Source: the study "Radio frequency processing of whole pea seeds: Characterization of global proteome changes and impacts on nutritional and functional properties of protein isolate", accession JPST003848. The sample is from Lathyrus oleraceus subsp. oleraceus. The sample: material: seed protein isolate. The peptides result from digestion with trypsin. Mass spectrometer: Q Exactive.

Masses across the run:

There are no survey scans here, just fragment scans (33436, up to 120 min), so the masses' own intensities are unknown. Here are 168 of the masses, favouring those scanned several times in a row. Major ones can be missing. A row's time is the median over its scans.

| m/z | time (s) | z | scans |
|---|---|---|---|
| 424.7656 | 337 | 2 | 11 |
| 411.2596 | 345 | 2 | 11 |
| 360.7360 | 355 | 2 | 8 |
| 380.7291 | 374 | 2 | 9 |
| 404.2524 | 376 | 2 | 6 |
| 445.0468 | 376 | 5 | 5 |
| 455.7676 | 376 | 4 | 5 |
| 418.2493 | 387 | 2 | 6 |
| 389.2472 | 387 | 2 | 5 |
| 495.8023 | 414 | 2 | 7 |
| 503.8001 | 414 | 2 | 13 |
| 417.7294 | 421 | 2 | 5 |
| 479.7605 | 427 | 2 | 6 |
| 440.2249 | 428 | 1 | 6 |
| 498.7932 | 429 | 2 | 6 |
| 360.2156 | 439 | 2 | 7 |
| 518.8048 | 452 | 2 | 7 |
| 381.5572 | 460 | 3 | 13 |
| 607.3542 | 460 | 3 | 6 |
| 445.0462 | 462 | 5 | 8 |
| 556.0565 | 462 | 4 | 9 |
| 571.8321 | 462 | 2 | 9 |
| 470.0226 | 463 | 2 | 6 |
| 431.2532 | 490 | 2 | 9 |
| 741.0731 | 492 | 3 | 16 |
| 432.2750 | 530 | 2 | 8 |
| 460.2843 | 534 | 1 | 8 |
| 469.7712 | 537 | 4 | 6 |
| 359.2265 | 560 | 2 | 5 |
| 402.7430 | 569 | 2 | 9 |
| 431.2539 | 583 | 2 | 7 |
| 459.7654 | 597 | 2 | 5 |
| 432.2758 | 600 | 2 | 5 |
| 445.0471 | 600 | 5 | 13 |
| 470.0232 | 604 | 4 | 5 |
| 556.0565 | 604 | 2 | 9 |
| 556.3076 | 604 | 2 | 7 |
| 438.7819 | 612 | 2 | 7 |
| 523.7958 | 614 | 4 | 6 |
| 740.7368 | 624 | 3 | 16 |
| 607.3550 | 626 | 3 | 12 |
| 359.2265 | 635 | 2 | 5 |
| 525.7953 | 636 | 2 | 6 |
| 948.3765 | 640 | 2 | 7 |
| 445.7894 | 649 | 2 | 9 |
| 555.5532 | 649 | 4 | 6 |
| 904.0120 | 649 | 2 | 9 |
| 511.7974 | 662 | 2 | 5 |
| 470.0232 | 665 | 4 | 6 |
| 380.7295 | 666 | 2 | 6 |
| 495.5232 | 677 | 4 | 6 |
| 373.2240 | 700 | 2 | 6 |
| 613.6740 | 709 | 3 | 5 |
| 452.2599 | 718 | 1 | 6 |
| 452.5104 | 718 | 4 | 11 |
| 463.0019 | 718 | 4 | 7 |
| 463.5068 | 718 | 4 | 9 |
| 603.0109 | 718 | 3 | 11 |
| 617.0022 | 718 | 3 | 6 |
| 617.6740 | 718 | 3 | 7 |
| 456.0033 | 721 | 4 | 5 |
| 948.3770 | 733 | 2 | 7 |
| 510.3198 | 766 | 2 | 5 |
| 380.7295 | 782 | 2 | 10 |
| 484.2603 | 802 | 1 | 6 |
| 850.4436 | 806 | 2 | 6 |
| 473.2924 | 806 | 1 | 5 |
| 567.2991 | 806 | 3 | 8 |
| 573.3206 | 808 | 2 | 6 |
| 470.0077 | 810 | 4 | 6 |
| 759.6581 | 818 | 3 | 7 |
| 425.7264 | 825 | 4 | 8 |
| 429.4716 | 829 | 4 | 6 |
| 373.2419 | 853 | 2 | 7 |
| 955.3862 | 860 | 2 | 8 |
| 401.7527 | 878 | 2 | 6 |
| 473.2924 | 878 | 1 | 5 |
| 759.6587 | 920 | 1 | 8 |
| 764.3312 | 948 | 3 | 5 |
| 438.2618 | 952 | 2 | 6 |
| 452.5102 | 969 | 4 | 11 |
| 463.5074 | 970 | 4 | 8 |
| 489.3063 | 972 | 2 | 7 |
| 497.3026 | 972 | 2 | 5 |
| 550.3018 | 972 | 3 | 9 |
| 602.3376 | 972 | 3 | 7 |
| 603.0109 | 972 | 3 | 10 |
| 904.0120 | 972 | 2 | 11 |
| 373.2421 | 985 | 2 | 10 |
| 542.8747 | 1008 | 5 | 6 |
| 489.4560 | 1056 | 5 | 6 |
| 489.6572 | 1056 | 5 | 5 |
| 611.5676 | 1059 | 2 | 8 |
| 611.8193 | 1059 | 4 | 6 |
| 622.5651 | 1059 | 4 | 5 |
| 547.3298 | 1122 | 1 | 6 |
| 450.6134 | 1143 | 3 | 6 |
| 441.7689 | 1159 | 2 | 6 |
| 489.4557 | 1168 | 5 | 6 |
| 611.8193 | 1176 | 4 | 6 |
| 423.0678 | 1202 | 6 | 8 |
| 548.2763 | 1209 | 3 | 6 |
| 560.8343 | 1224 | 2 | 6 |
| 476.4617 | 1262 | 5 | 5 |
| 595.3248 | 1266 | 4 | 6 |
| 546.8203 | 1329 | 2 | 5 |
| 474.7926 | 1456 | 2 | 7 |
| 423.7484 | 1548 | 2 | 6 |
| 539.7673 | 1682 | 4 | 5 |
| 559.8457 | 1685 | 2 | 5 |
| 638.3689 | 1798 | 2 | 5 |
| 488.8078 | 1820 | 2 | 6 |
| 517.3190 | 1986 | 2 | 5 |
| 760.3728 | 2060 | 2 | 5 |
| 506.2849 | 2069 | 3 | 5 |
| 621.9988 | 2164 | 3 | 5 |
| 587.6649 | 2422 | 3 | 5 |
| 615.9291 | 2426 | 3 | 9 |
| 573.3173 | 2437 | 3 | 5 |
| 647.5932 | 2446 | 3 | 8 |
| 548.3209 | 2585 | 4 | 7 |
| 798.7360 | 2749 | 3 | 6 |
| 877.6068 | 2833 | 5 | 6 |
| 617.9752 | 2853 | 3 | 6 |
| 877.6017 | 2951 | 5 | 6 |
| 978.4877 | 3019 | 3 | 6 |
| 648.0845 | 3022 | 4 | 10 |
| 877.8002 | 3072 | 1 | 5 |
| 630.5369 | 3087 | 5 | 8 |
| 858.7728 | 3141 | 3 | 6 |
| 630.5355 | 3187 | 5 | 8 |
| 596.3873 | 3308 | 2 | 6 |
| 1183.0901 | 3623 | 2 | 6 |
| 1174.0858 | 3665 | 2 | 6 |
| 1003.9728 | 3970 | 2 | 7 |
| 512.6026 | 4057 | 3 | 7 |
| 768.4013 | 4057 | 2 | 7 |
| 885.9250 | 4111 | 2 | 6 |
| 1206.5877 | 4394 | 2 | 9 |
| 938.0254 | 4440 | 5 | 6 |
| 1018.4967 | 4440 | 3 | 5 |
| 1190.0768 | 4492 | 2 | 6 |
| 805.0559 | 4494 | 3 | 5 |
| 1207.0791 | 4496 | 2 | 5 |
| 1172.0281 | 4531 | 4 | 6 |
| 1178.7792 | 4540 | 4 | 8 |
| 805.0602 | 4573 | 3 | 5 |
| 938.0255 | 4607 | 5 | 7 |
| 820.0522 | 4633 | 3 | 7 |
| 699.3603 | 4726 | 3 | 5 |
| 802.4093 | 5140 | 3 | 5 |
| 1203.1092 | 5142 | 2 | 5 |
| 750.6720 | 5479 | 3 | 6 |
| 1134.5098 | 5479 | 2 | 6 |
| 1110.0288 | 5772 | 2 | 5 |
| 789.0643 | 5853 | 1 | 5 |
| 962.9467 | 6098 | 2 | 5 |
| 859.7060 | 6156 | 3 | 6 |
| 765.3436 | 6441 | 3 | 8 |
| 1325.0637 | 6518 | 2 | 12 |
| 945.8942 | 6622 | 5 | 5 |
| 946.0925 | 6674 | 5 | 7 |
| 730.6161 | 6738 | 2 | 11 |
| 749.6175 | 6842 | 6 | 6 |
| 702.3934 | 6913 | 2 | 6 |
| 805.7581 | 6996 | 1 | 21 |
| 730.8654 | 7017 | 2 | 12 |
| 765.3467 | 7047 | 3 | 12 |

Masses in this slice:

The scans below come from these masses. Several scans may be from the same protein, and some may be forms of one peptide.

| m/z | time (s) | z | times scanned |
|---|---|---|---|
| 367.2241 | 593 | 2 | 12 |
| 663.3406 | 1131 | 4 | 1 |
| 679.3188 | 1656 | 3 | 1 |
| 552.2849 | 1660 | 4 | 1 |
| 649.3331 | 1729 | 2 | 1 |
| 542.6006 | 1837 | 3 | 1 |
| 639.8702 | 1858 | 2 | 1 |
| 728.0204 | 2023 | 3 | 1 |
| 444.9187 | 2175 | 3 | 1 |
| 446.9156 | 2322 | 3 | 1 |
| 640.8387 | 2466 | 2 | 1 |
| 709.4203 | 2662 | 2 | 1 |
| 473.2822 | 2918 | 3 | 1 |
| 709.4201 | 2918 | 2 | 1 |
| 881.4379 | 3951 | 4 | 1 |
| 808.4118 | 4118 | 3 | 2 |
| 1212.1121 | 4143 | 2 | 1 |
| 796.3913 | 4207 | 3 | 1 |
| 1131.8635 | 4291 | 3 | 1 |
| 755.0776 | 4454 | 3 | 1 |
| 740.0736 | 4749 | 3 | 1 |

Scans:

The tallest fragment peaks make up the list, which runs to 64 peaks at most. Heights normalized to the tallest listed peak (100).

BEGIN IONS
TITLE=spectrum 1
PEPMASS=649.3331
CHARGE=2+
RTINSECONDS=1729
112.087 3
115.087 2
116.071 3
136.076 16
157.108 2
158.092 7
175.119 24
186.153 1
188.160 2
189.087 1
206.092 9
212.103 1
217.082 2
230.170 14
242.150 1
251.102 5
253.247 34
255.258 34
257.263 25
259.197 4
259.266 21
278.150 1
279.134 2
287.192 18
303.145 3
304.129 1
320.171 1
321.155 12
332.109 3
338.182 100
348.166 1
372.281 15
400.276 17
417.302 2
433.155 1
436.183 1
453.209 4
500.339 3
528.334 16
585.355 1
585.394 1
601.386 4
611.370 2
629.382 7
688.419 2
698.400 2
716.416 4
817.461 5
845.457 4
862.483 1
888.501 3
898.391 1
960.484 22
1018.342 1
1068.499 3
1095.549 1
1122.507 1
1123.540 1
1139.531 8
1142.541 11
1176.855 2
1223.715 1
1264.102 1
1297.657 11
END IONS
Putative IDs: {"[+229.1629]-GIQTSEDYR": 0.99}
From: Calreticulin (KIW84_064128, A0A9D4WAS3)
Labelled peaks: {"175.119": "y1", "338.182": "y2", "453.209": "y3", "898.391": "y7", "287.192": "b1", "400.276": "b2", "528.334": "b3", "629.382": "b4", "716.416": "b5", "845.457": "b6", "960.484": "b7", "1123.540": "b8", "157.108": "y1-H2O", "158.092": "y1-NH3", "320.171": "y2-H2O", "321.155": "y2-NH3", "436.183": "y3-NH3", "611.370": "b4-H2O", "698.400": "b5-H2O", "259.197": "a1", "372.281": "a2", "500.339": "a3", "601.386": "a4", "688.419": "a5", "817.461": "a6", "1095.549": "a8", "1297.657": "p", "189.087": "int TS", "217.082": "int SE", "242.150": "int IQ", "332.109": "int SED", "433.155": "int TSED", "112.087": "Imm-R-NH3", "136.076": "Imm-Y", "230.170": "cleaved tag"}

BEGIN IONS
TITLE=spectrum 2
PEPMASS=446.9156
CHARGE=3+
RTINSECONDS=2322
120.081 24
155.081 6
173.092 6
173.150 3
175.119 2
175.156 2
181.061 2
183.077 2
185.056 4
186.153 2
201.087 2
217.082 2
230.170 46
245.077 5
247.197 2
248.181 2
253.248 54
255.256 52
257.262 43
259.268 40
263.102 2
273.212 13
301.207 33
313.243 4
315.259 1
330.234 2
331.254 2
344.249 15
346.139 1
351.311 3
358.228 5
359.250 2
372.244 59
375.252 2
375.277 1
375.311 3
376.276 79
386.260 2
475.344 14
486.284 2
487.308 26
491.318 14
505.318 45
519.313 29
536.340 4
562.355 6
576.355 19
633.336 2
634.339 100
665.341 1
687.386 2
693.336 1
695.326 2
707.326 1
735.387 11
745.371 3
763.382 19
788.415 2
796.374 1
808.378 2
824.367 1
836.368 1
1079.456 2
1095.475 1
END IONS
Putative IDs: {"[+229.1629]-AAFDEAEK[+229.1629]": 0.99}
From: Calreticulin (KIW84_064128, A0A9D4WAS3)
Labelled peaks: {"376.276": "y1", "505.318": "y2", "576.355": "y3", "301.207": "b1", "372.244": "b2", "519.313": "b3", "634.339": "b4", "763.382": "b5", "359.250": "y1-NH3", "487.308": "y2-H2O", "687.386": "y4-H2O", "745.371": "b5-H2O", "273.212": "a1", "344.249": "a2", "491.318": "a3", "735.387": "a5", "173.092": "int EA-CO", "183.077": "int EA-H2O", "201.087": "int EA", "217.082": "int DE-CO", "245.077": "int DE", "263.102": "int FD", "120.081": "Imm-F", "230.170": "cleaved tag"}

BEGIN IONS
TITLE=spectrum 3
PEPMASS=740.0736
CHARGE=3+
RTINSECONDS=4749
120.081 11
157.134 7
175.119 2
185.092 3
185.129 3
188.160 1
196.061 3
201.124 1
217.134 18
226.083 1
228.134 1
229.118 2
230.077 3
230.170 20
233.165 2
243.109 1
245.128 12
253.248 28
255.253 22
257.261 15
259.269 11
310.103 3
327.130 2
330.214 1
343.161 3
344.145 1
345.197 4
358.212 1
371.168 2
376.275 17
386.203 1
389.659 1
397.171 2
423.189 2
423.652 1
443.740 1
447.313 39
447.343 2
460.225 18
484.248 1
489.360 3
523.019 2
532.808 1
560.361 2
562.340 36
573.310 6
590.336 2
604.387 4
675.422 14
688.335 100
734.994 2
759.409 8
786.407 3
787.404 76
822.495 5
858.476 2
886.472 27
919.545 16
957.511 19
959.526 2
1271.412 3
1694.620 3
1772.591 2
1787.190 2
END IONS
Putative IDs: {"[+229.1629]-DDIDVVAINDPFIDAK[+229.1629]": 0.99}
From: Glyceraldehyde-3-phosphate dehydrogenase (KIW84_010293, A0A9D5BDK3)
Labelled peaks: {"376.275": "y1", "447.313": "y2", "562.340": "y3", "675.422": "y4", "822.495": "y5", "919.545": "y6", "345.197": "b1", "460.225": "b2", "573.310": "b3", "688.335": "b4", "787.404": "b5", "886.472": "b6", "957.511": "b7", "759.409": "a5", "858.476": "a6", "157.134": "int AI-CO", "185.129": "int AI", "201.124": "int DI-CO", "217.134": "int PF-CO", "228.134": "int IN", "229.118": "int DI", "230.077": "int ND", "245.128": "int PF", "327.130": "int NDP", "343.161": "int IND", "344.145": "int DID", "358.212": "int PFI", "120.081": "Imm-F", "230.170": "cleaved tag"}

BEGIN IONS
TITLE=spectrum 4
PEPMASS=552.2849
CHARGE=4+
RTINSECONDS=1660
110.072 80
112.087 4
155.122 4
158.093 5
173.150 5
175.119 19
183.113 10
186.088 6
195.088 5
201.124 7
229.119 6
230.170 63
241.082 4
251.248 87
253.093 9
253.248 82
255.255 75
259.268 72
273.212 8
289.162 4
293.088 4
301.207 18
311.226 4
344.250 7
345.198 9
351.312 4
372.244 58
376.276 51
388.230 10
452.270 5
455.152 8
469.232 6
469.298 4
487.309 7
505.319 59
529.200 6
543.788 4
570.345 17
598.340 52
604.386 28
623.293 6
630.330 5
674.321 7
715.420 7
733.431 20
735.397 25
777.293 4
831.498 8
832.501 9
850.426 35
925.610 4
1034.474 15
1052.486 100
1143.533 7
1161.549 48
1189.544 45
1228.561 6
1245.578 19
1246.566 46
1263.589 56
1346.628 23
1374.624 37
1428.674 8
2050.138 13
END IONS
Putative IDs: {"[+229.1629]-AAPEHDSDHGQVEVEK[+229.1629]": 0.99}
From: Protein FATTY ACID EXPORT 3, chloroplastic (KIW84_033921, A0A9D4XY60)
Labelled peaks: {"376.276": "y1", "505.319": "y2", "604.386": "y3", "733.431": "y4", "832.501": "y5", "301.207": "b1", "372.244": "b2", "469.298": "b3", "598.340": "b4", "735.397": "b5", "850.426": "b6", "469.232": "b7^2", "1052.486": "b8", "1189.544": "b9", "1246.566": "b10", "1374.624": "b11", "487.309": "y2-H2O", "715.420": "y4-H2O", "1034.474": "b8-H2O", "1228.561": "b10-H2O", "273.212": "a1", "344.250": "a2", "570.345": "a4", "1161.549": "a9", "1346.628": "a11", "158.093": "int GQ-CO", "186.088": "int GQ", "195.088": "int HG", "201.124": "int VE-CO", "229.119": "int VE", "253.093": "int HD", "455.152": "int HDSD", "110.072": "Imm-H", "230.170": "cleaved tag"}

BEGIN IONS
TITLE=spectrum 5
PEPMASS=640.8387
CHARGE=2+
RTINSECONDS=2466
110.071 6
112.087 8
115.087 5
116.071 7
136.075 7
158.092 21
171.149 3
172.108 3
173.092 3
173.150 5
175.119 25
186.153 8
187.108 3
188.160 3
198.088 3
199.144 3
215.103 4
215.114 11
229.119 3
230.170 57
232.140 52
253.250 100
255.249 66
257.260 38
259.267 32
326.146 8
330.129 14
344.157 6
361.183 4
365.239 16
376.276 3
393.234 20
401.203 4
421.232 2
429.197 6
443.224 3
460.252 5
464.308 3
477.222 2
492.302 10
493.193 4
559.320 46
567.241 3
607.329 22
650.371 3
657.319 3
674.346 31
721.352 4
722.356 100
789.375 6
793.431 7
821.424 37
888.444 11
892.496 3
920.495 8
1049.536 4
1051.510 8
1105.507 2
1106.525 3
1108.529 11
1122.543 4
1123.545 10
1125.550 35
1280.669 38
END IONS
Putative IDs: {"[+229.1629]-YVDDVVEGR": 0.99}
From: Eukaryotic translation initiation factor 3 subunit F (KIW84_053718, A0A9D4WTV4)
Labelled peaks: {"175.119": "y1", "232.140": "y2", "361.183": "y3", "460.252": "y4", "559.320": "y5", "674.346": "y6", "789.375": "y7", "888.444": "y8", "393.234": "b1", "492.302": "b2", "607.329": "b3", "722.356": "b4", "821.424": "b5", "920.495": "b6", "1049.536": "b7", "158.092": "y1-NH3", "215.114": "y2-NH3", "344.157": "y3-NH3", "443.224": "y4-NH3", "657.319": "y6-NH3", "365.239": "a1", "464.308": "a2", "793.431": "a5", "892.496": "a6", "1280.669": "p", "171.149": "int VV-CO", "187.108": "int VD-CO", "199.144": "int VV", "215.103": "int VD", "229.119": "int VE", "330.129": "int VDD", "429.197": "int VDDV", "112.087": "Imm-R-NH3", "136.075": "Imm-Y", "230.170": "cleaved tag"}

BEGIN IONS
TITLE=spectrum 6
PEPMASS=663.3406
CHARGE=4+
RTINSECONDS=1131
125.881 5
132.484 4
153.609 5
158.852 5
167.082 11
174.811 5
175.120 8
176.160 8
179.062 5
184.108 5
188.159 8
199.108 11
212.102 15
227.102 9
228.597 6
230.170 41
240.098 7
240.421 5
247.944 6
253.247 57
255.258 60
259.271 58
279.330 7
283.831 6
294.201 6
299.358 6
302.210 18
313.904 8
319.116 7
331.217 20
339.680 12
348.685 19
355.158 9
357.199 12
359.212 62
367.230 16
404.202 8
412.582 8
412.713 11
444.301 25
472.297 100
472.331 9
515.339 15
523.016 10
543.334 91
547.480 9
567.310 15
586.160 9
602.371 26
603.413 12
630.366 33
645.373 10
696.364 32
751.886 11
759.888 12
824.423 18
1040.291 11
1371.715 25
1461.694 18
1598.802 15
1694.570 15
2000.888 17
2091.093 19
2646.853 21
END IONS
Putative IDs: {"[+229.1629]-HGTGNQPNPEQQSAQEDAK[+229.1629]R": 0.90}
From: Uncharacterized protein (KIW84_072357, A0A9D4ZU88)
Labelled peaks: {"175.120": "y1", "603.413": "y3", "302.210": "y3^2", "567.310": "y8^2", "759.888": "y11^2", "367.230": "b1", "696.364": "b5", "348.685": "b5^2", "824.423": "b6", "412.713": "b6^2", "1371.715": "y10-H2O", "1598.802": "y12-NH3", "339.680": "b5-H2O^2", "404.202": "b6-NH3^2", "230.170": "cleaved tag"}

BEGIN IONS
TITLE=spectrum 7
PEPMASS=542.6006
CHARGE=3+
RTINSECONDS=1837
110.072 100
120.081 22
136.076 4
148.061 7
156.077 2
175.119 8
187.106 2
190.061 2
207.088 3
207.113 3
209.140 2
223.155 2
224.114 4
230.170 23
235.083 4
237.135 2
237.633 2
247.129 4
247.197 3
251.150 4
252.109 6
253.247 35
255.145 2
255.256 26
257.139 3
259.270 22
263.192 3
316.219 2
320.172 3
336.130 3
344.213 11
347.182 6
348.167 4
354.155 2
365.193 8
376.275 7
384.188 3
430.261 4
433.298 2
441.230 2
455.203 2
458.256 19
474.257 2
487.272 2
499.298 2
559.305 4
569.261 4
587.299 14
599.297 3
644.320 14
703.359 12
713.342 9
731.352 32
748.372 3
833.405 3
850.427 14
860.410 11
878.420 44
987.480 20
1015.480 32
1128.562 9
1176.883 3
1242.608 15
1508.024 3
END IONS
Putative IDs: {"[+229.1629]-NNEGSFHLNHVE": 0.99}
From: Cysteine proteinase inhibitor (KIW84_044763, A0A9D4XGY3)
Labelled peaks: {"148.061": "y1", "247.129": "y2", "384.188": "y3", "748.372": "y6", "344.213": "b1", "458.256": "b2", "587.299": "b3", "644.320": "b4", "731.352": "b5", "878.420": "b6", "1015.480": "b7", "1128.562": "b8", "1242.608": "b9", "441.230": "b2-NH3", "713.342": "b5-H2O", "860.410": "b6-H2O", "316.219": "a1", "430.261": "a2", "559.305": "a3", "703.359": "a5", "850.427": "a6", "987.480": "a7", "209.140": "int HV-CO", "223.155": "int HL-CO", "224.114": "int NH-CO", "237.135": "int HV", "251.150": "int HL", "252.109": "int NH", "365.193": "int HLN", "110.072": "Imm-H", "120.081": "Imm-F", "230.170": "cleaved tag"}

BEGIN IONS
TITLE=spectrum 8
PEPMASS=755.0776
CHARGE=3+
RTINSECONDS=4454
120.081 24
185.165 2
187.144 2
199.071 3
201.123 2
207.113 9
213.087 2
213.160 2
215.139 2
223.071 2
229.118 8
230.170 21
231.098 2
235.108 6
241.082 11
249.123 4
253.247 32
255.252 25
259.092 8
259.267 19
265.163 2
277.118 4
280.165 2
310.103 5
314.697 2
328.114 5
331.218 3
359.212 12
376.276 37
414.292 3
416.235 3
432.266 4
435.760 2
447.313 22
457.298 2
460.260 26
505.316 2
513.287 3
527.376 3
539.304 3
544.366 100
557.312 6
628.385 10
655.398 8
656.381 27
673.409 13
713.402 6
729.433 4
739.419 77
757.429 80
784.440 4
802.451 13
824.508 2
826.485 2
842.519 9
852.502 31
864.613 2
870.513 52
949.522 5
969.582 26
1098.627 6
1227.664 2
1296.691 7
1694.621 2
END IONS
Putative IDs: {"[+229.1629]-ETPVTLVEESFEEPAK[+229.1629]": 0.99}
From: G3BP-like protein (KIW84_031958, A0A9D5AY48)
Labelled peaks: {"376.276": "y1", "447.313": "y2", "544.366": "y3", "673.409": "y4", "802.451": "y5", "949.522": "y6", "359.212": "b1", "460.260": "b2", "557.312": "b3", "656.381": "b4", "757.429": "b5", "870.513": "b6", "969.582": "b7", "1098.627": "b8", "1227.664": "b9", "655.398": "y4-H2O", "784.440": "y5-H2O", "539.304": "b3-H2O", "739.419": "b5-H2O", "852.502": "b6-H2O", "1296.691": "b10-H2O", "331.218": "a1", "432.266": "a2", "628.385": "a4", "729.433": "a5", "842.519": "a6", "185.165": "int LV-CO", "187.144": "int TL-CO", "201.123": "int VT", "207.113": "int SF-CO", "213.160": "int LV", "215.139": "int TL", "229.118": "int VE", "231.098": "int EE-CO", "235.108": "int SF", "241.082": "int EE-H2O", "249.123": "int FE-CO", "259.092": "int EE", "277.118": "int FE", "120.081": "Imm-F", "230.170": "cleaved tag"}

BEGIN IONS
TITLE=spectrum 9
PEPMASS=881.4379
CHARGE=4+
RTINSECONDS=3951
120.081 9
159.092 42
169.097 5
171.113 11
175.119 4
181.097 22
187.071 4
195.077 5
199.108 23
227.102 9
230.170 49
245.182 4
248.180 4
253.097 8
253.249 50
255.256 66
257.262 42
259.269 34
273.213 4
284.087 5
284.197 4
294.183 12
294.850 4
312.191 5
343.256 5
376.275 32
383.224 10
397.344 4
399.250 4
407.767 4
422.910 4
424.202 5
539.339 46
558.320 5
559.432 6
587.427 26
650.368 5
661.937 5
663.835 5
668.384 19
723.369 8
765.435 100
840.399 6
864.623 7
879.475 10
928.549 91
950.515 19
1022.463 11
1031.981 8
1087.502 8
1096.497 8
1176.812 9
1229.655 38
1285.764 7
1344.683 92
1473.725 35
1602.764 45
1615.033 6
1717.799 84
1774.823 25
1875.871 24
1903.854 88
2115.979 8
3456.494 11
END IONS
Putative IDs: {"[+229.1629]-K[+229.1629]PEDWDDEEDGEWTAPTIANPEYK[+229.1629]": 0.99}
From: Calreticulin (KIW84_064128, A0A9D4WAS3)
Labelled peaks: {"376.275": "y1", "539.339": "y2", "668.384": "y3", "765.435": "y4", "383.224": "y4^2", "879.475": "y5", "950.515": "y6", "587.427": "b1", "928.549": "b4", "1229.655": "b6", "1344.683": "b7", "1473.725": "b8", "1602.764": "b9", "1717.799": "b10", "1774.823": "b11", "1903.854": "b12", "650.368": "y3-H2O", "663.835": "b7-H2O^2", "559.432": "a1", "1875.871": "a12", "169.097": "int AP", "171.113": "int PT-CO", "181.097": "int PT-H2O", "187.071": "int GE", "199.108": "int PT", "227.102": "int PE", "294.183": "int PTI-H2O", "312.191": "int PTI", "159.092": "Imm-W", "230.170": "cleaved tag"}

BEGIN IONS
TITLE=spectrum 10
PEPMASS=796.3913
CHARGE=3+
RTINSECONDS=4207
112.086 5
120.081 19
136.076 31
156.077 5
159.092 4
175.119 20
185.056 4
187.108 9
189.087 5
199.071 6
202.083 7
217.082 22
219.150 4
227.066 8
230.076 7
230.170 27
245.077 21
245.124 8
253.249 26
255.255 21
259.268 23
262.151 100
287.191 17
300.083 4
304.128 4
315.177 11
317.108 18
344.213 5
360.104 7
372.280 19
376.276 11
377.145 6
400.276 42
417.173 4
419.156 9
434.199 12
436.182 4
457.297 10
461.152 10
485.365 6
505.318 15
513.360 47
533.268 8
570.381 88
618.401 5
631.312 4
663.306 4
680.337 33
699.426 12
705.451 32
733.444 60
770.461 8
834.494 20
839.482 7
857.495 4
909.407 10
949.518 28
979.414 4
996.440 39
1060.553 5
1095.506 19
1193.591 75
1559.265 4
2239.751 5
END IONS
Putative IDs: {"[+229.1629]-GILGYTDEDVVSNDFVGDSR": 0.99}
From: Glyceraldehyde-3-phosphate dehydrogenase (KIW84_010293, A0A9D5BDK3)
Labelled peaks: {"175.119": "y1", "262.151": "y2", "434.199": "y4", "533.268": "y5", "680.337": "y6", "909.407": "y8", "996.440": "y9", "1095.506": "y10", "287.191": "b1", "400.276": "b2", "513.360": "b3", "570.381": "b4", "733.444": "b5", "834.494": "b6", "949.518": "b7", "1193.591": "b9", "245.124": "y2-NH3", "417.173": "y4-NH3", "663.306": "y6-NH3", "979.414": "y9-NH3", "1060.553": "b8-H2O", "372.280": "a2", "485.365": "a3", "705.451": "a5", "187.108": "int VS", "189.087": "int TD-CO", "199.071": "int TD-H2O", "202.083": "int SN", "217.082": "int TD", "227.066": "int DE-H2O", "230.076": "int ND", "245.077": "int DE", "317.108": "int SND", "360.104": "int DED", "377.145": "int NDF", "461.152": "int TDED", "112.086": "Imm-R-NH3", "120.081": "Imm-F", "136.076": "Imm-Y", "230.170": "cleaved tag"}

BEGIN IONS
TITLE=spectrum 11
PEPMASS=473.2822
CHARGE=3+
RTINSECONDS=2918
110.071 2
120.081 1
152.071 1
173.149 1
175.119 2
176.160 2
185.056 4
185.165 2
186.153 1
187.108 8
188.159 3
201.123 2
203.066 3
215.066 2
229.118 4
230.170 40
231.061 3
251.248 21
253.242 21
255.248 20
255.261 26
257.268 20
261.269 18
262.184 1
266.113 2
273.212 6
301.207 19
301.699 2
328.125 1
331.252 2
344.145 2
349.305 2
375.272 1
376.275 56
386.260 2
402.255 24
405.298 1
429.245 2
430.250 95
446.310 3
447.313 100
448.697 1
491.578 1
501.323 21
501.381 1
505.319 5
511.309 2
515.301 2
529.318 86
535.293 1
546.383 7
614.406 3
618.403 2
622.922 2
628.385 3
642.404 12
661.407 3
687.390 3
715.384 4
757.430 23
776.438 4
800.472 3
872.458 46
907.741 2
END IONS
Putative IDs: {"[+229.1629]-AEVIDDVAK[+229.1629]": 0.99}
From: Cysteine proteinase inhibitor (KIW84_044763, A0A9D4XGY3)
Labelled peaks: {"376.275": "y1", "447.313": "y2", "546.383": "y3", "661.407": "y4", "776.438": "y5", "301.207": "b1", "430.250": "b2", "529.318": "b3", "642.404": "b4", "757.430": "b5", "872.458": "b6", "511.309": "b3-H2O", "273.212": "a1", "402.255": "a2", "501.323": "a3", "614.406": "a4", "201.123": "int EV-CO", "203.066": "int DD-CO", "229.118": "int EV", "231.061": "int DD", "344.145": "int IDD", "230.170": "cleaved tag"}

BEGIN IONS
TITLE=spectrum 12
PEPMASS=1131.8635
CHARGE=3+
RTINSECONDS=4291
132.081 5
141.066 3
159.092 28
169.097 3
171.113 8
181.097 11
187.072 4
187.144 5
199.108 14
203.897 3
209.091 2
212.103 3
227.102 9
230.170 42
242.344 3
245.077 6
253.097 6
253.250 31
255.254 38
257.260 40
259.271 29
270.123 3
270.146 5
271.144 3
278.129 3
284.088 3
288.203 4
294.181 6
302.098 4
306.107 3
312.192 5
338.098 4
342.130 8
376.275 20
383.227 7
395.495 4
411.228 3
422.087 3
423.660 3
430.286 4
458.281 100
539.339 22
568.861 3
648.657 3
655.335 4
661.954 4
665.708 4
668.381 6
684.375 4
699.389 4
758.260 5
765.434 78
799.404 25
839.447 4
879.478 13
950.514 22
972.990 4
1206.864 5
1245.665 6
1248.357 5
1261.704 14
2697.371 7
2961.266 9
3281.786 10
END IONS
Putative IDs: {"[+229.1629]-K[+100.0160]PEDWDDEEDGEWTAPTIANPEYK[+229.1629]": 0.40}
From: Calreticulin (KIW84_064128, A0A9D4WAS3), if the peptide is right
Labelled peaks: {"376.275": "y1", "539.339": "y2", "668.381": "y3", "765.434": "y4", "879.478": "y5", "950.514": "y6", "1261.704": "y9", "458.281": "b1", "684.375": "b3", "799.404": "b4", "430.286": "a1", "169.097": "int AP", "171.113": "int PT-CO", "181.097": "int PT-H2O", "187.072": "int GE", "199.108": "int PT", "209.091": "int PE-H2O", "212.103": "int NP", "227.102": "int PE", "245.077": "int ED", "270.146": "int TAP", "284.088": "int EDG-H2O", "294.181": "int PTI-H2O", "302.098": "int EDG", "312.192": "int PTI", "342.130": "int PED", "383.227": "int APTI", "758.260": "int PEDWDD", "159.092": "Imm-W", "230.170": "cleaved tag"}

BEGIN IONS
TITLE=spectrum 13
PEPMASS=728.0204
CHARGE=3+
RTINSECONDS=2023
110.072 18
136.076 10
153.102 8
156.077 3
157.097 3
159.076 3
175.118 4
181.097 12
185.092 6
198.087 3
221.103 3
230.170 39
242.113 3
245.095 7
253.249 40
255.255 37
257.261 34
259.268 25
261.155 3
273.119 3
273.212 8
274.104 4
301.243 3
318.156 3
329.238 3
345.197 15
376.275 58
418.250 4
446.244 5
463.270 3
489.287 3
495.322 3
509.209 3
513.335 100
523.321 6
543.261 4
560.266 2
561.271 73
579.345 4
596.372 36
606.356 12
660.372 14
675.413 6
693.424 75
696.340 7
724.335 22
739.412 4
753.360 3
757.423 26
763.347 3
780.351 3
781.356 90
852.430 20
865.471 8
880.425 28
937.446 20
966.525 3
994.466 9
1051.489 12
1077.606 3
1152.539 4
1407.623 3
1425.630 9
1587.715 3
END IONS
Putative IDs: {"[+229.1629]-DTDYGVGGGTTGDPM[+15.9949]HK[+229.1629]": 0.99}
From: Uncharacterized protein (KIW84_064889, A0A9D4WDY2)
Labelled peaks: {"376.275": "y1", "513.335": "y2", "660.372": "y3", "757.423": "y4", "345.197": "b1", "446.244": "b2", "561.271": "b3", "724.335": "b4", "781.356": "b5", "880.425": "b6", "937.446": "b7", "994.466": "b8", "1051.489": "b9", "1152.539": "b10", "1425.630": "b13", "495.322": "y2-H2O", "596.372": "y3-CH4SO", "693.424": "y4-CH4SO", "739.412": "y4-H2O", "865.471": "y6-CH4SO", "966.525": "y7-CH4SO", "543.261": "b3-H2O", "763.347": "b5-H2O", "1407.623": "b13-H2O", "418.250": "a2", "696.340": "a4", "753.360": "a5", "852.430": "a6", "157.097": "int GV", "159.076": "int GT", "245.095": "int PM[+15.9949]", "273.119": "int GGGT", "274.104": "int TGD", "110.072": "Imm-H", "136.076": "Imm-Y", "230.170": "cleaved tag"}

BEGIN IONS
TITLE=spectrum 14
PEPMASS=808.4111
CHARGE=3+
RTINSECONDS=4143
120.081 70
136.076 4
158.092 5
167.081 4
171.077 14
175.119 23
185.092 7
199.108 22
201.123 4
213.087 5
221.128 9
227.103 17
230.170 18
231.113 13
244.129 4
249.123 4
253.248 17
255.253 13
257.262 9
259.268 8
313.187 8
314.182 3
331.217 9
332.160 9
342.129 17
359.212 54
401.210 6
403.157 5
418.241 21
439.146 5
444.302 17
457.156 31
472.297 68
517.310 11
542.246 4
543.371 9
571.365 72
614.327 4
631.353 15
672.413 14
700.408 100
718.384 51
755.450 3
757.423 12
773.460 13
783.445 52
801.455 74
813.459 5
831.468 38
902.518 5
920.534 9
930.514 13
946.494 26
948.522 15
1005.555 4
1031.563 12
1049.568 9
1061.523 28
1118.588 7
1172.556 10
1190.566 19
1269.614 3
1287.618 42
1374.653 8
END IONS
Putative IDs: {"[+229.1629]-EIVETFTSPEDDLSNVSGVR": 0.99}
From: Protein FATTY ACID EXPORT 3, chloroplastic (KIW84_033921, A0A9D4XY60)
Labelled peaks: {"175.119": "y1", "418.241": "y4", "517.310": "y5", "631.353": "y6", "718.384": "y7", "831.468": "y8", "946.494": "y9", "1061.523": "y10", "1190.566": "y11", "1287.618": "y12", "1374.653": "y13", "359.212": "b1", "472.297": "b2", "571.365": "b3", "700.408": "b4", "801.455": "b5", "948.522": "b6", "1049.568": "b7", "158.092": "y1-NH3", "314.182": "y3-NH3", "614.327": "y6-NH3", "813.459": "y8-H2O", "1172.556": "y11-H2O", "1269.614": "y12-H2O", "783.445": "b5-H2O", "930.514": "b6-H2O", "1031.563": "b7-H2O", "1118.588": "b8-H2O", "331.217": "a1", "444.302": "a2", "543.371": "a3", "672.413": "a4", "773.460": "a5", "920.534": "a6", "167.081": "int SP-H2O", "185.092": "int SP", "199.108": "int PE-CO", "201.123": "int LS", "221.128": "int TF-CO", "227.103": "int PE", "231.113": "int TF-H2O", "244.129": "int VSG", "249.123": "int TF", "342.129": "int PED", "457.156": "int PEDD", "120.081": "Imm-F", "230.170": "cleaved tag"}

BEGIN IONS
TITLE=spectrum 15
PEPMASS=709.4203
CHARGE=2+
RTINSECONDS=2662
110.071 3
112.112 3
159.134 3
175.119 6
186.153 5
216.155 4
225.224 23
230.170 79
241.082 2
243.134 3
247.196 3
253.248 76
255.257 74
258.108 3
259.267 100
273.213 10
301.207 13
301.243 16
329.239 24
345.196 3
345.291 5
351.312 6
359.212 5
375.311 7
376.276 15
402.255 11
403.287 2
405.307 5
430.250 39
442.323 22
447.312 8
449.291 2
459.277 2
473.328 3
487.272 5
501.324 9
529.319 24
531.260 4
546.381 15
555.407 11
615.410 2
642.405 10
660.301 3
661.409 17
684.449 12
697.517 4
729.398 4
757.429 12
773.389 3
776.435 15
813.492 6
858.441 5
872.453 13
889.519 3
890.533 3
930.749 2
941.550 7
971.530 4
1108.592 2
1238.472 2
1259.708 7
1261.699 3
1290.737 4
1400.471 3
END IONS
Same neutral mass as scan 11, in a different charge state, but 4 min earlier. Recurring here: scan 11's b4, b5, b6, y1, y2, y3, y4 and y5.
Putative IDs: {"[+229.1629]-AEVIDDVAK[+229.1629]": 0.99}
From: Cysteine proteinase inhibitor (KIW84_044763, A0A9D4XGY3)
Labelled peaks: {"376.276": "y1", "447.312": "y2", "546.381": "y3", "661.409": "y4", "776.435": "y5", "889.519": "y6", "301.207": "b1", "430.250": "b2", "529.319": "b3", "642.405": "b4", "757.429": "b5", "872.453": "b6", "971.530": "b7", "273.213": "a1", "402.255": "a2", "501.324": "a3", "230.170": "cleaved tag"}

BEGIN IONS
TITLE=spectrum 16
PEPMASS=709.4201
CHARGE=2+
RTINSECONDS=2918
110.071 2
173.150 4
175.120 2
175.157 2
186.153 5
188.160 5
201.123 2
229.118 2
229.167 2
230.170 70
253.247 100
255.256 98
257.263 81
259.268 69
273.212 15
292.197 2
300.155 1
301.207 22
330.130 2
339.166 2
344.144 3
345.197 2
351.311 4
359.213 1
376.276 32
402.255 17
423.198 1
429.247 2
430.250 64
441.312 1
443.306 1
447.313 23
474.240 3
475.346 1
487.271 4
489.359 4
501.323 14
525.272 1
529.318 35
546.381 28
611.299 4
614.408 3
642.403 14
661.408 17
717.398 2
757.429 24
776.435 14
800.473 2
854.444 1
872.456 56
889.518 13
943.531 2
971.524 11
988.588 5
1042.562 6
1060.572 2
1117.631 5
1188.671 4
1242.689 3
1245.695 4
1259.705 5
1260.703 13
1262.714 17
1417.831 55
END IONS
Same precursor as scan 15, but 4 min later. Recurring here: that scan's b6, b7, y1, y2, y3, y4, y5 and y6.
Putative IDs: {"[+229.1629]-AEVIDDVAK[+229.1629]": 0.99}
From: Cysteine proteinase inhibitor (KIW84_044763, A0A9D4XGY3)
Labelled peaks: {"376.276": "y1", "447.313": "y2", "546.381": "y3", "661.408": "y4", "776.435": "y5", "889.518": "y6", "988.588": "y7", "1117.631": "y8", "301.207": "b1", "430.250": "b2", "529.318": "b3", "642.403": "b4", "757.429": "b5", "872.456": "b6", "971.524": "b7", "1042.562": "b8", "854.444": "b6-H2O", "273.212": "a1", "402.255": "a2", "501.323": "a3", "614.408": "a4", "943.531": "a7", "1417.831": "p", "201.123": "int EV-CO", "229.118": "int EV", "330.130": "int DDV", "344.144": "int IDD", "230.170": "cleaved tag"}

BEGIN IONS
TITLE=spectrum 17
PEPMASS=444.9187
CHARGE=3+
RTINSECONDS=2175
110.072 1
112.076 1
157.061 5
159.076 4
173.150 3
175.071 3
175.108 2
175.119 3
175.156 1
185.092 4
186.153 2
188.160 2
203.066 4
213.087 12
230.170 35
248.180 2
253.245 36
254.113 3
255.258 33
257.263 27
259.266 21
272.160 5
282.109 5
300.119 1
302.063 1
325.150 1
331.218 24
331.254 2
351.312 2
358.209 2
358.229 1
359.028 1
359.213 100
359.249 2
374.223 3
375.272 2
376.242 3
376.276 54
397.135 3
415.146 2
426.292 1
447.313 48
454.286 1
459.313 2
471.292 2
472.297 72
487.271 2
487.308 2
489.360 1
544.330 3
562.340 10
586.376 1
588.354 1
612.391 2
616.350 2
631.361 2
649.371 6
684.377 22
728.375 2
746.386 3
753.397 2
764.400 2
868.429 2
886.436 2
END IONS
Putative IDs: {"[+229.1629]-EIPDSDAK[+229.1629]": 0.99}
From: Calreticulin (KIW84_064128, A0A9D4WAS3)
Labelled peaks: {"376.276": "y1", "447.313": "y2", "562.340": "y3", "649.371": "y4", "764.400": "y5", "359.213": "b1", "472.297": "b2", "684.377": "b4", "886.436": "b6", "359.249": "y1-NH3", "544.330": "y3-H2O", "631.361": "y4-H2O", "746.386": "y5-H2O", "454.286": "b2-H2O", "753.397": "b5-H2O", "868.429": "b6-H2O", "331.218": "a1", "175.071": "int DS-CO", "185.092": "int PD-CO", "203.066": "int DS", "213.087": "int PD", "282.109": "int PDS-H2O", "300.119": "int PDS", "415.146": "int PDSD", "230.170": "cleaved tag"}

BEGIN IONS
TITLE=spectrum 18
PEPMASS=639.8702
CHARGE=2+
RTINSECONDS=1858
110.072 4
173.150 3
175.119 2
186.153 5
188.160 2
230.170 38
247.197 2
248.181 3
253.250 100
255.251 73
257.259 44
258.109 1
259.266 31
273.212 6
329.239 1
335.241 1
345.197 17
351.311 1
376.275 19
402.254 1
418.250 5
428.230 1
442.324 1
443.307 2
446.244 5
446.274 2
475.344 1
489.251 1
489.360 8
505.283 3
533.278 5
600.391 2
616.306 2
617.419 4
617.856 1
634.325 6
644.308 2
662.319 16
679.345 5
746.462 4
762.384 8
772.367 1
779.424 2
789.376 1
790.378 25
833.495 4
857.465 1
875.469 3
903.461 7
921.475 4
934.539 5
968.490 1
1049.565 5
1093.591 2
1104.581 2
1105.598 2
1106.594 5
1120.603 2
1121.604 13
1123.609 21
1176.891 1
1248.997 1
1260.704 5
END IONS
Putative IDs: {"[+229.1629]-DTSEQLK[+229.1629]": 0.99}
From: Protein FATTY ACID EXPORT 3, chloroplastic (KIW84_033921, A0A9D4XY60)
Labelled peaks: {"376.275": "y1", "489.360": "y2", "617.419": "y3", "746.462": "y4", "833.495": "y5", "934.539": "y6", "345.197": "b1", "446.244": "b2", "533.278": "b3", "662.319": "b4", "790.378": "b5", "903.461": "b6", "600.391": "y3-NH3", "428.230": "b2-H2O", "644.308": "b4-H2O", "772.367": "b5-H2O", "418.250": "a2", "505.283": "a3", "634.325": "a4", "762.384": "a5", "875.469": "a6", "230.170": "cleaved tag"}

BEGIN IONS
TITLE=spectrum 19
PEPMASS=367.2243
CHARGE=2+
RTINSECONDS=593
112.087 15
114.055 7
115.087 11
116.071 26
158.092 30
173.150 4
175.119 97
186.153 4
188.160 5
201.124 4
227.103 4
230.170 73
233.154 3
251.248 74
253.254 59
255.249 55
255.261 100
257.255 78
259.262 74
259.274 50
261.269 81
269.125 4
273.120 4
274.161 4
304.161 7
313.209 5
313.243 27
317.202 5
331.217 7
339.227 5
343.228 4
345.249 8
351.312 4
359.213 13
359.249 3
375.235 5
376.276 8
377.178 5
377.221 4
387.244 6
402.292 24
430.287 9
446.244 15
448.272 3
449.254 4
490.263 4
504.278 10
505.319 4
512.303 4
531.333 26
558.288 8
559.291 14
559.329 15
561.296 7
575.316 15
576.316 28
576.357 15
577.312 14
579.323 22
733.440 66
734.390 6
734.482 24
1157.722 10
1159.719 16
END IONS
Putative IDs: not identified

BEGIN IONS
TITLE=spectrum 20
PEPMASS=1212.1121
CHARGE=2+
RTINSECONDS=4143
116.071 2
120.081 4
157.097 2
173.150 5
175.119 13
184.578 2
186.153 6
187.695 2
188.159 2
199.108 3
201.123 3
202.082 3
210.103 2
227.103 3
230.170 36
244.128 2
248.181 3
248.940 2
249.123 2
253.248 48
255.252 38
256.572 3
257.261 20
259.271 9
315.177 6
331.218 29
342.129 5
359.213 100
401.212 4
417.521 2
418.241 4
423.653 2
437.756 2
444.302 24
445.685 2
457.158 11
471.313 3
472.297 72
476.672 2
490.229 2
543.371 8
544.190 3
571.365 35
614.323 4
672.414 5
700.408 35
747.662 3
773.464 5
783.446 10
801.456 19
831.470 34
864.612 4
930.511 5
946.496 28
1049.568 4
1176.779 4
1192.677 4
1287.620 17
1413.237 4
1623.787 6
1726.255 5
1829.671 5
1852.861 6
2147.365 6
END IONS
Same neutral mass as scan 14, in a different charge state and at about the same time. Shared peaks include scan 14's b4, b5, b7, y1, y4, y8, y9 and y12.
Putative IDs: {"[+229.1629]-EIVETFTSPEDDLSNVSGVR": 0.99}
From: Protein FATTY ACID EXPORT 3, chloroplastic (KIW84_033921, A0A9D4XY60)
Labelled peaks: {"175.119": "y1", "418.241": "y4", "831.470": "y8", "946.496": "y9", "1287.620": "y12", "1852.861": "y17", "359.213": "b1", "472.297": "b2", "571.365": "b3", "700.408": "b4", "801.456": "b5", "1049.568": "b7", "401.212": "y4-NH3", "614.323": "y6-NH3", "783.446": "b5-H2O", "930.511": "b6-H2O", "331.218": "a1", "444.302": "a2", "543.371": "a3", "672.414": "a4", "773.464": "a5", "157.097": "int GV", "199.108": "int PE-CO", "201.123": "int LS", "202.082": "int SN", "227.103": "int PE", "244.128": "int VSG", "249.123": "int TF", "342.129": "int PED", "457.158": "int PEDD", "120.081": "Imm-F", "230.170": "cleaved tag"}

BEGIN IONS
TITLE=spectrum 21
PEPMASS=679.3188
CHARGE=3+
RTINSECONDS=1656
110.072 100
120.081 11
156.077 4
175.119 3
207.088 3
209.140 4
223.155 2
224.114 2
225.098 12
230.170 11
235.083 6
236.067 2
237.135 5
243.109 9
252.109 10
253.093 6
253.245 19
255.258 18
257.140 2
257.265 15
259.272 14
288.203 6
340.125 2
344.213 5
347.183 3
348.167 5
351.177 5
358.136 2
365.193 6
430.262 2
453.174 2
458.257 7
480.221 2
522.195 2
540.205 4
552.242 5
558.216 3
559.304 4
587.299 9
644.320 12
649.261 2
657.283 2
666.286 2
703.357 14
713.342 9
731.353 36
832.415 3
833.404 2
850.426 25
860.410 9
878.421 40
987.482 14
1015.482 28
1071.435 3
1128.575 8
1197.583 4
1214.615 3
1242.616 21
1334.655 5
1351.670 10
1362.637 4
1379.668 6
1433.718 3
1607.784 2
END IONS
Relative to scan 7, the neutral mass is about 410.15 Da heavier. Shared peaks include scan 7's b1, b2, b3, b4, b5, b6, b7 and b9. Shifted by that mass: that scan's y1 to 558.216 (y5 here), y2 to 657.283 (y6 here).
Putative IDs: {"[+229.1629]-NNEGSFHLNHVEADHS": 0.99}
From: Cysteine proteinase inhibitor (KIW84_044763, A0A9D4XGY3)
Labelled peaks: {"243.109": "y2", "358.136": "y3", "558.216": "y5", "657.283": "y6", "344.213": "b1", "458.257": "b2", "587.299": "b3", "644.320": "b4", "731.353": "b5", "878.421": "b6", "1015.482": "b7", "1242.616": "b9", "1379.668": "b10", "1607.784": "b12", "225.098": "y2-H2O", "340.125": "y3-H2O", "540.205": "y5-H2O", "713.342": "b5-H2O", "860.410": "b6-H2O", "1362.637": "b10-NH3", "430.262": "a2", "559.304": "a3", "703.357": "a5", "850.426": "a6", "987.482": "a7", "1214.615": "a9", "1351.670": "a10", "209.140": "int HV-CO", "224.114": "int NH-CO", "237.135": "int HV", "252.109": "int NH", "253.093": "int DH", "351.177": "int NHV", "365.193": "int HLN", "453.174": "int EADH", "480.221": "int NHVE", "110.072": "Imm-H", "120.081": "Imm-F", "230.170": "cleaved tag"}

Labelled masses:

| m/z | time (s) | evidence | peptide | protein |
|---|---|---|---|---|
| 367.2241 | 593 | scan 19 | unknown | - |
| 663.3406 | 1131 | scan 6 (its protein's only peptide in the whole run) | [+229.1629]-HGTGNQPNPEQQSAQEDAK[+229.1629]R | Uncharacterized protein (A0A9D4ZU88) (rests on one peptide) |
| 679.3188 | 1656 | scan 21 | [+229.1629]-NNEGSFHLNHVEADHS | Cysteine proteinase inhibitor (A0A9D4XGY3) |
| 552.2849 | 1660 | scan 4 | [+229.1629]-AAPEHDSDHGQVEVEK[+229.1629] | Protein FATTY ACID EXPORT 3, chloroplastic (A0A9D4XY60) |
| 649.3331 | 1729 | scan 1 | [+229.1629]-GIQTSEDYR | Calreticulin (A0A9D4WAS3) |
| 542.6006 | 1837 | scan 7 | [+229.1629]-NNEGSFHLNHVE | Cysteine proteinase inhibitor (A0A9D4XGY3) |
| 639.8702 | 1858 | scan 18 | [+229.1629]-DTSEQLK[+229.1629] | Protein FATTY ACID EXPORT 3, chloroplastic (A0A9D4XY60) |
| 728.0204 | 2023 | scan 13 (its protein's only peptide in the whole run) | [+229.1629]-DTDYGVGGGTTGDPM[+15.9949]HK[+229.1629] | Uncharacterized protein (A0A9D4WDY2) (rests on one peptide) |
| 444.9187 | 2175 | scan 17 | [+229.1629]-EIPDSDAK[+229.1629] | Calreticulin (A0A9D4WAS3) |
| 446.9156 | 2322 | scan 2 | [+229.1629]-AAFDEAEK[+229.1629] | Calreticulin (A0A9D4WAS3) |
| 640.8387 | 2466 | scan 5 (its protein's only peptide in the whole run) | [+229.1629]-YVDDVVEGR | Eukaryotic translation initiation factor 3 subunit F (A0A9D4WTV4) (rests on one peptide) |
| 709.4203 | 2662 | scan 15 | [+229.1629]-AEVIDDVAK[+229.1629] | Cysteine proteinase inhibitor (A0A9D4XGY3) |
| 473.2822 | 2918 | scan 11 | [+229.1629]-AEVIDDVAK[+229.1629] | Cysteine proteinase inhibitor (A0A9D4XGY3) |
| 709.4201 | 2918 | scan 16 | [+229.1629]-AEVIDDVAK[+229.1629] | Cysteine proteinase inhibitor (A0A9D4XGY3) |
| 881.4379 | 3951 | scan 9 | [+229.1629]-K[+229.1629]PEDWDDEEDGEWTAPTIANPEYK[+229.1629] | Calreticulin (A0A9D4WAS3) |
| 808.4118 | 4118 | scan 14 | [+229.1629]-EIVETFTSPEDDLSNVSGVR | Protein FATTY ACID EXPORT 3, chloroplastic (A0A9D4XY60) |
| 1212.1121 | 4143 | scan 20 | [+229.1629]-EIVETFTSPEDDLSNVSGVR | Protein FATTY ACID EXPORT 3, chloroplastic (A0A9D4XY60) |
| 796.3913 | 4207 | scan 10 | [+229.1629]-GILGYTDEDVVSNDFVGDSR | Glyceraldehyde-3-phosphate dehydrogenase (A0A9D5BDK3) |
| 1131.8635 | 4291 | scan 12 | [+229.1629]-K[+100.0160]PEDWDDEEDGEWTAPTIANPEYK[+229.1629] (only a guess) | Calreticulin (A0A9D4WAS3), if the peptide is right |
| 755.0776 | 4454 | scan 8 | [+229.1629]-ETPVTLVEESFEEPAK[+229.1629] | G3BP-like protein (A0A9D5AY48) |
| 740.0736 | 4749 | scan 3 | [+229.1629]-DDIDVVAINDPFIDAK[+229.1629] | Glyceraldehyde-3-phosphate dehydrogenase (A0A9D5BDK3) |

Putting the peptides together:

- Scans 1, 2, 9 and 17: 4 peptides of Calreticulin (KIW84_064128, A0A9D4WAS3). These scans cover residues 70-78, 247-278 and 361-368 of its 419 residues. Scan 12 may belong here too.
- Scans 3 and 10: 2 peptides of Glyceraldehyde-3-phosphate dehydrogenase (KIW84_010293, A0A9D5BDK3). These scans cover residues 106-121 and 353-372 of its 419 residues.
- Scans 4, 14, 18 and 20: 3 peptides of Protein FATTY ACID EXPORT 3, chloroplastic (KIW84_033921, A0A9D4XY60). These scans cover residues 57-72, 126-132 and 169-188 of its 307 residues.
- Scans 7, 11, 15, 16 and 21: 3 peptides of Cysteine proteinase inhibitor (KIW84_044763, A0A9D4XGY3). These scans cover residues 199-207 and 230-245 of its 245 residues.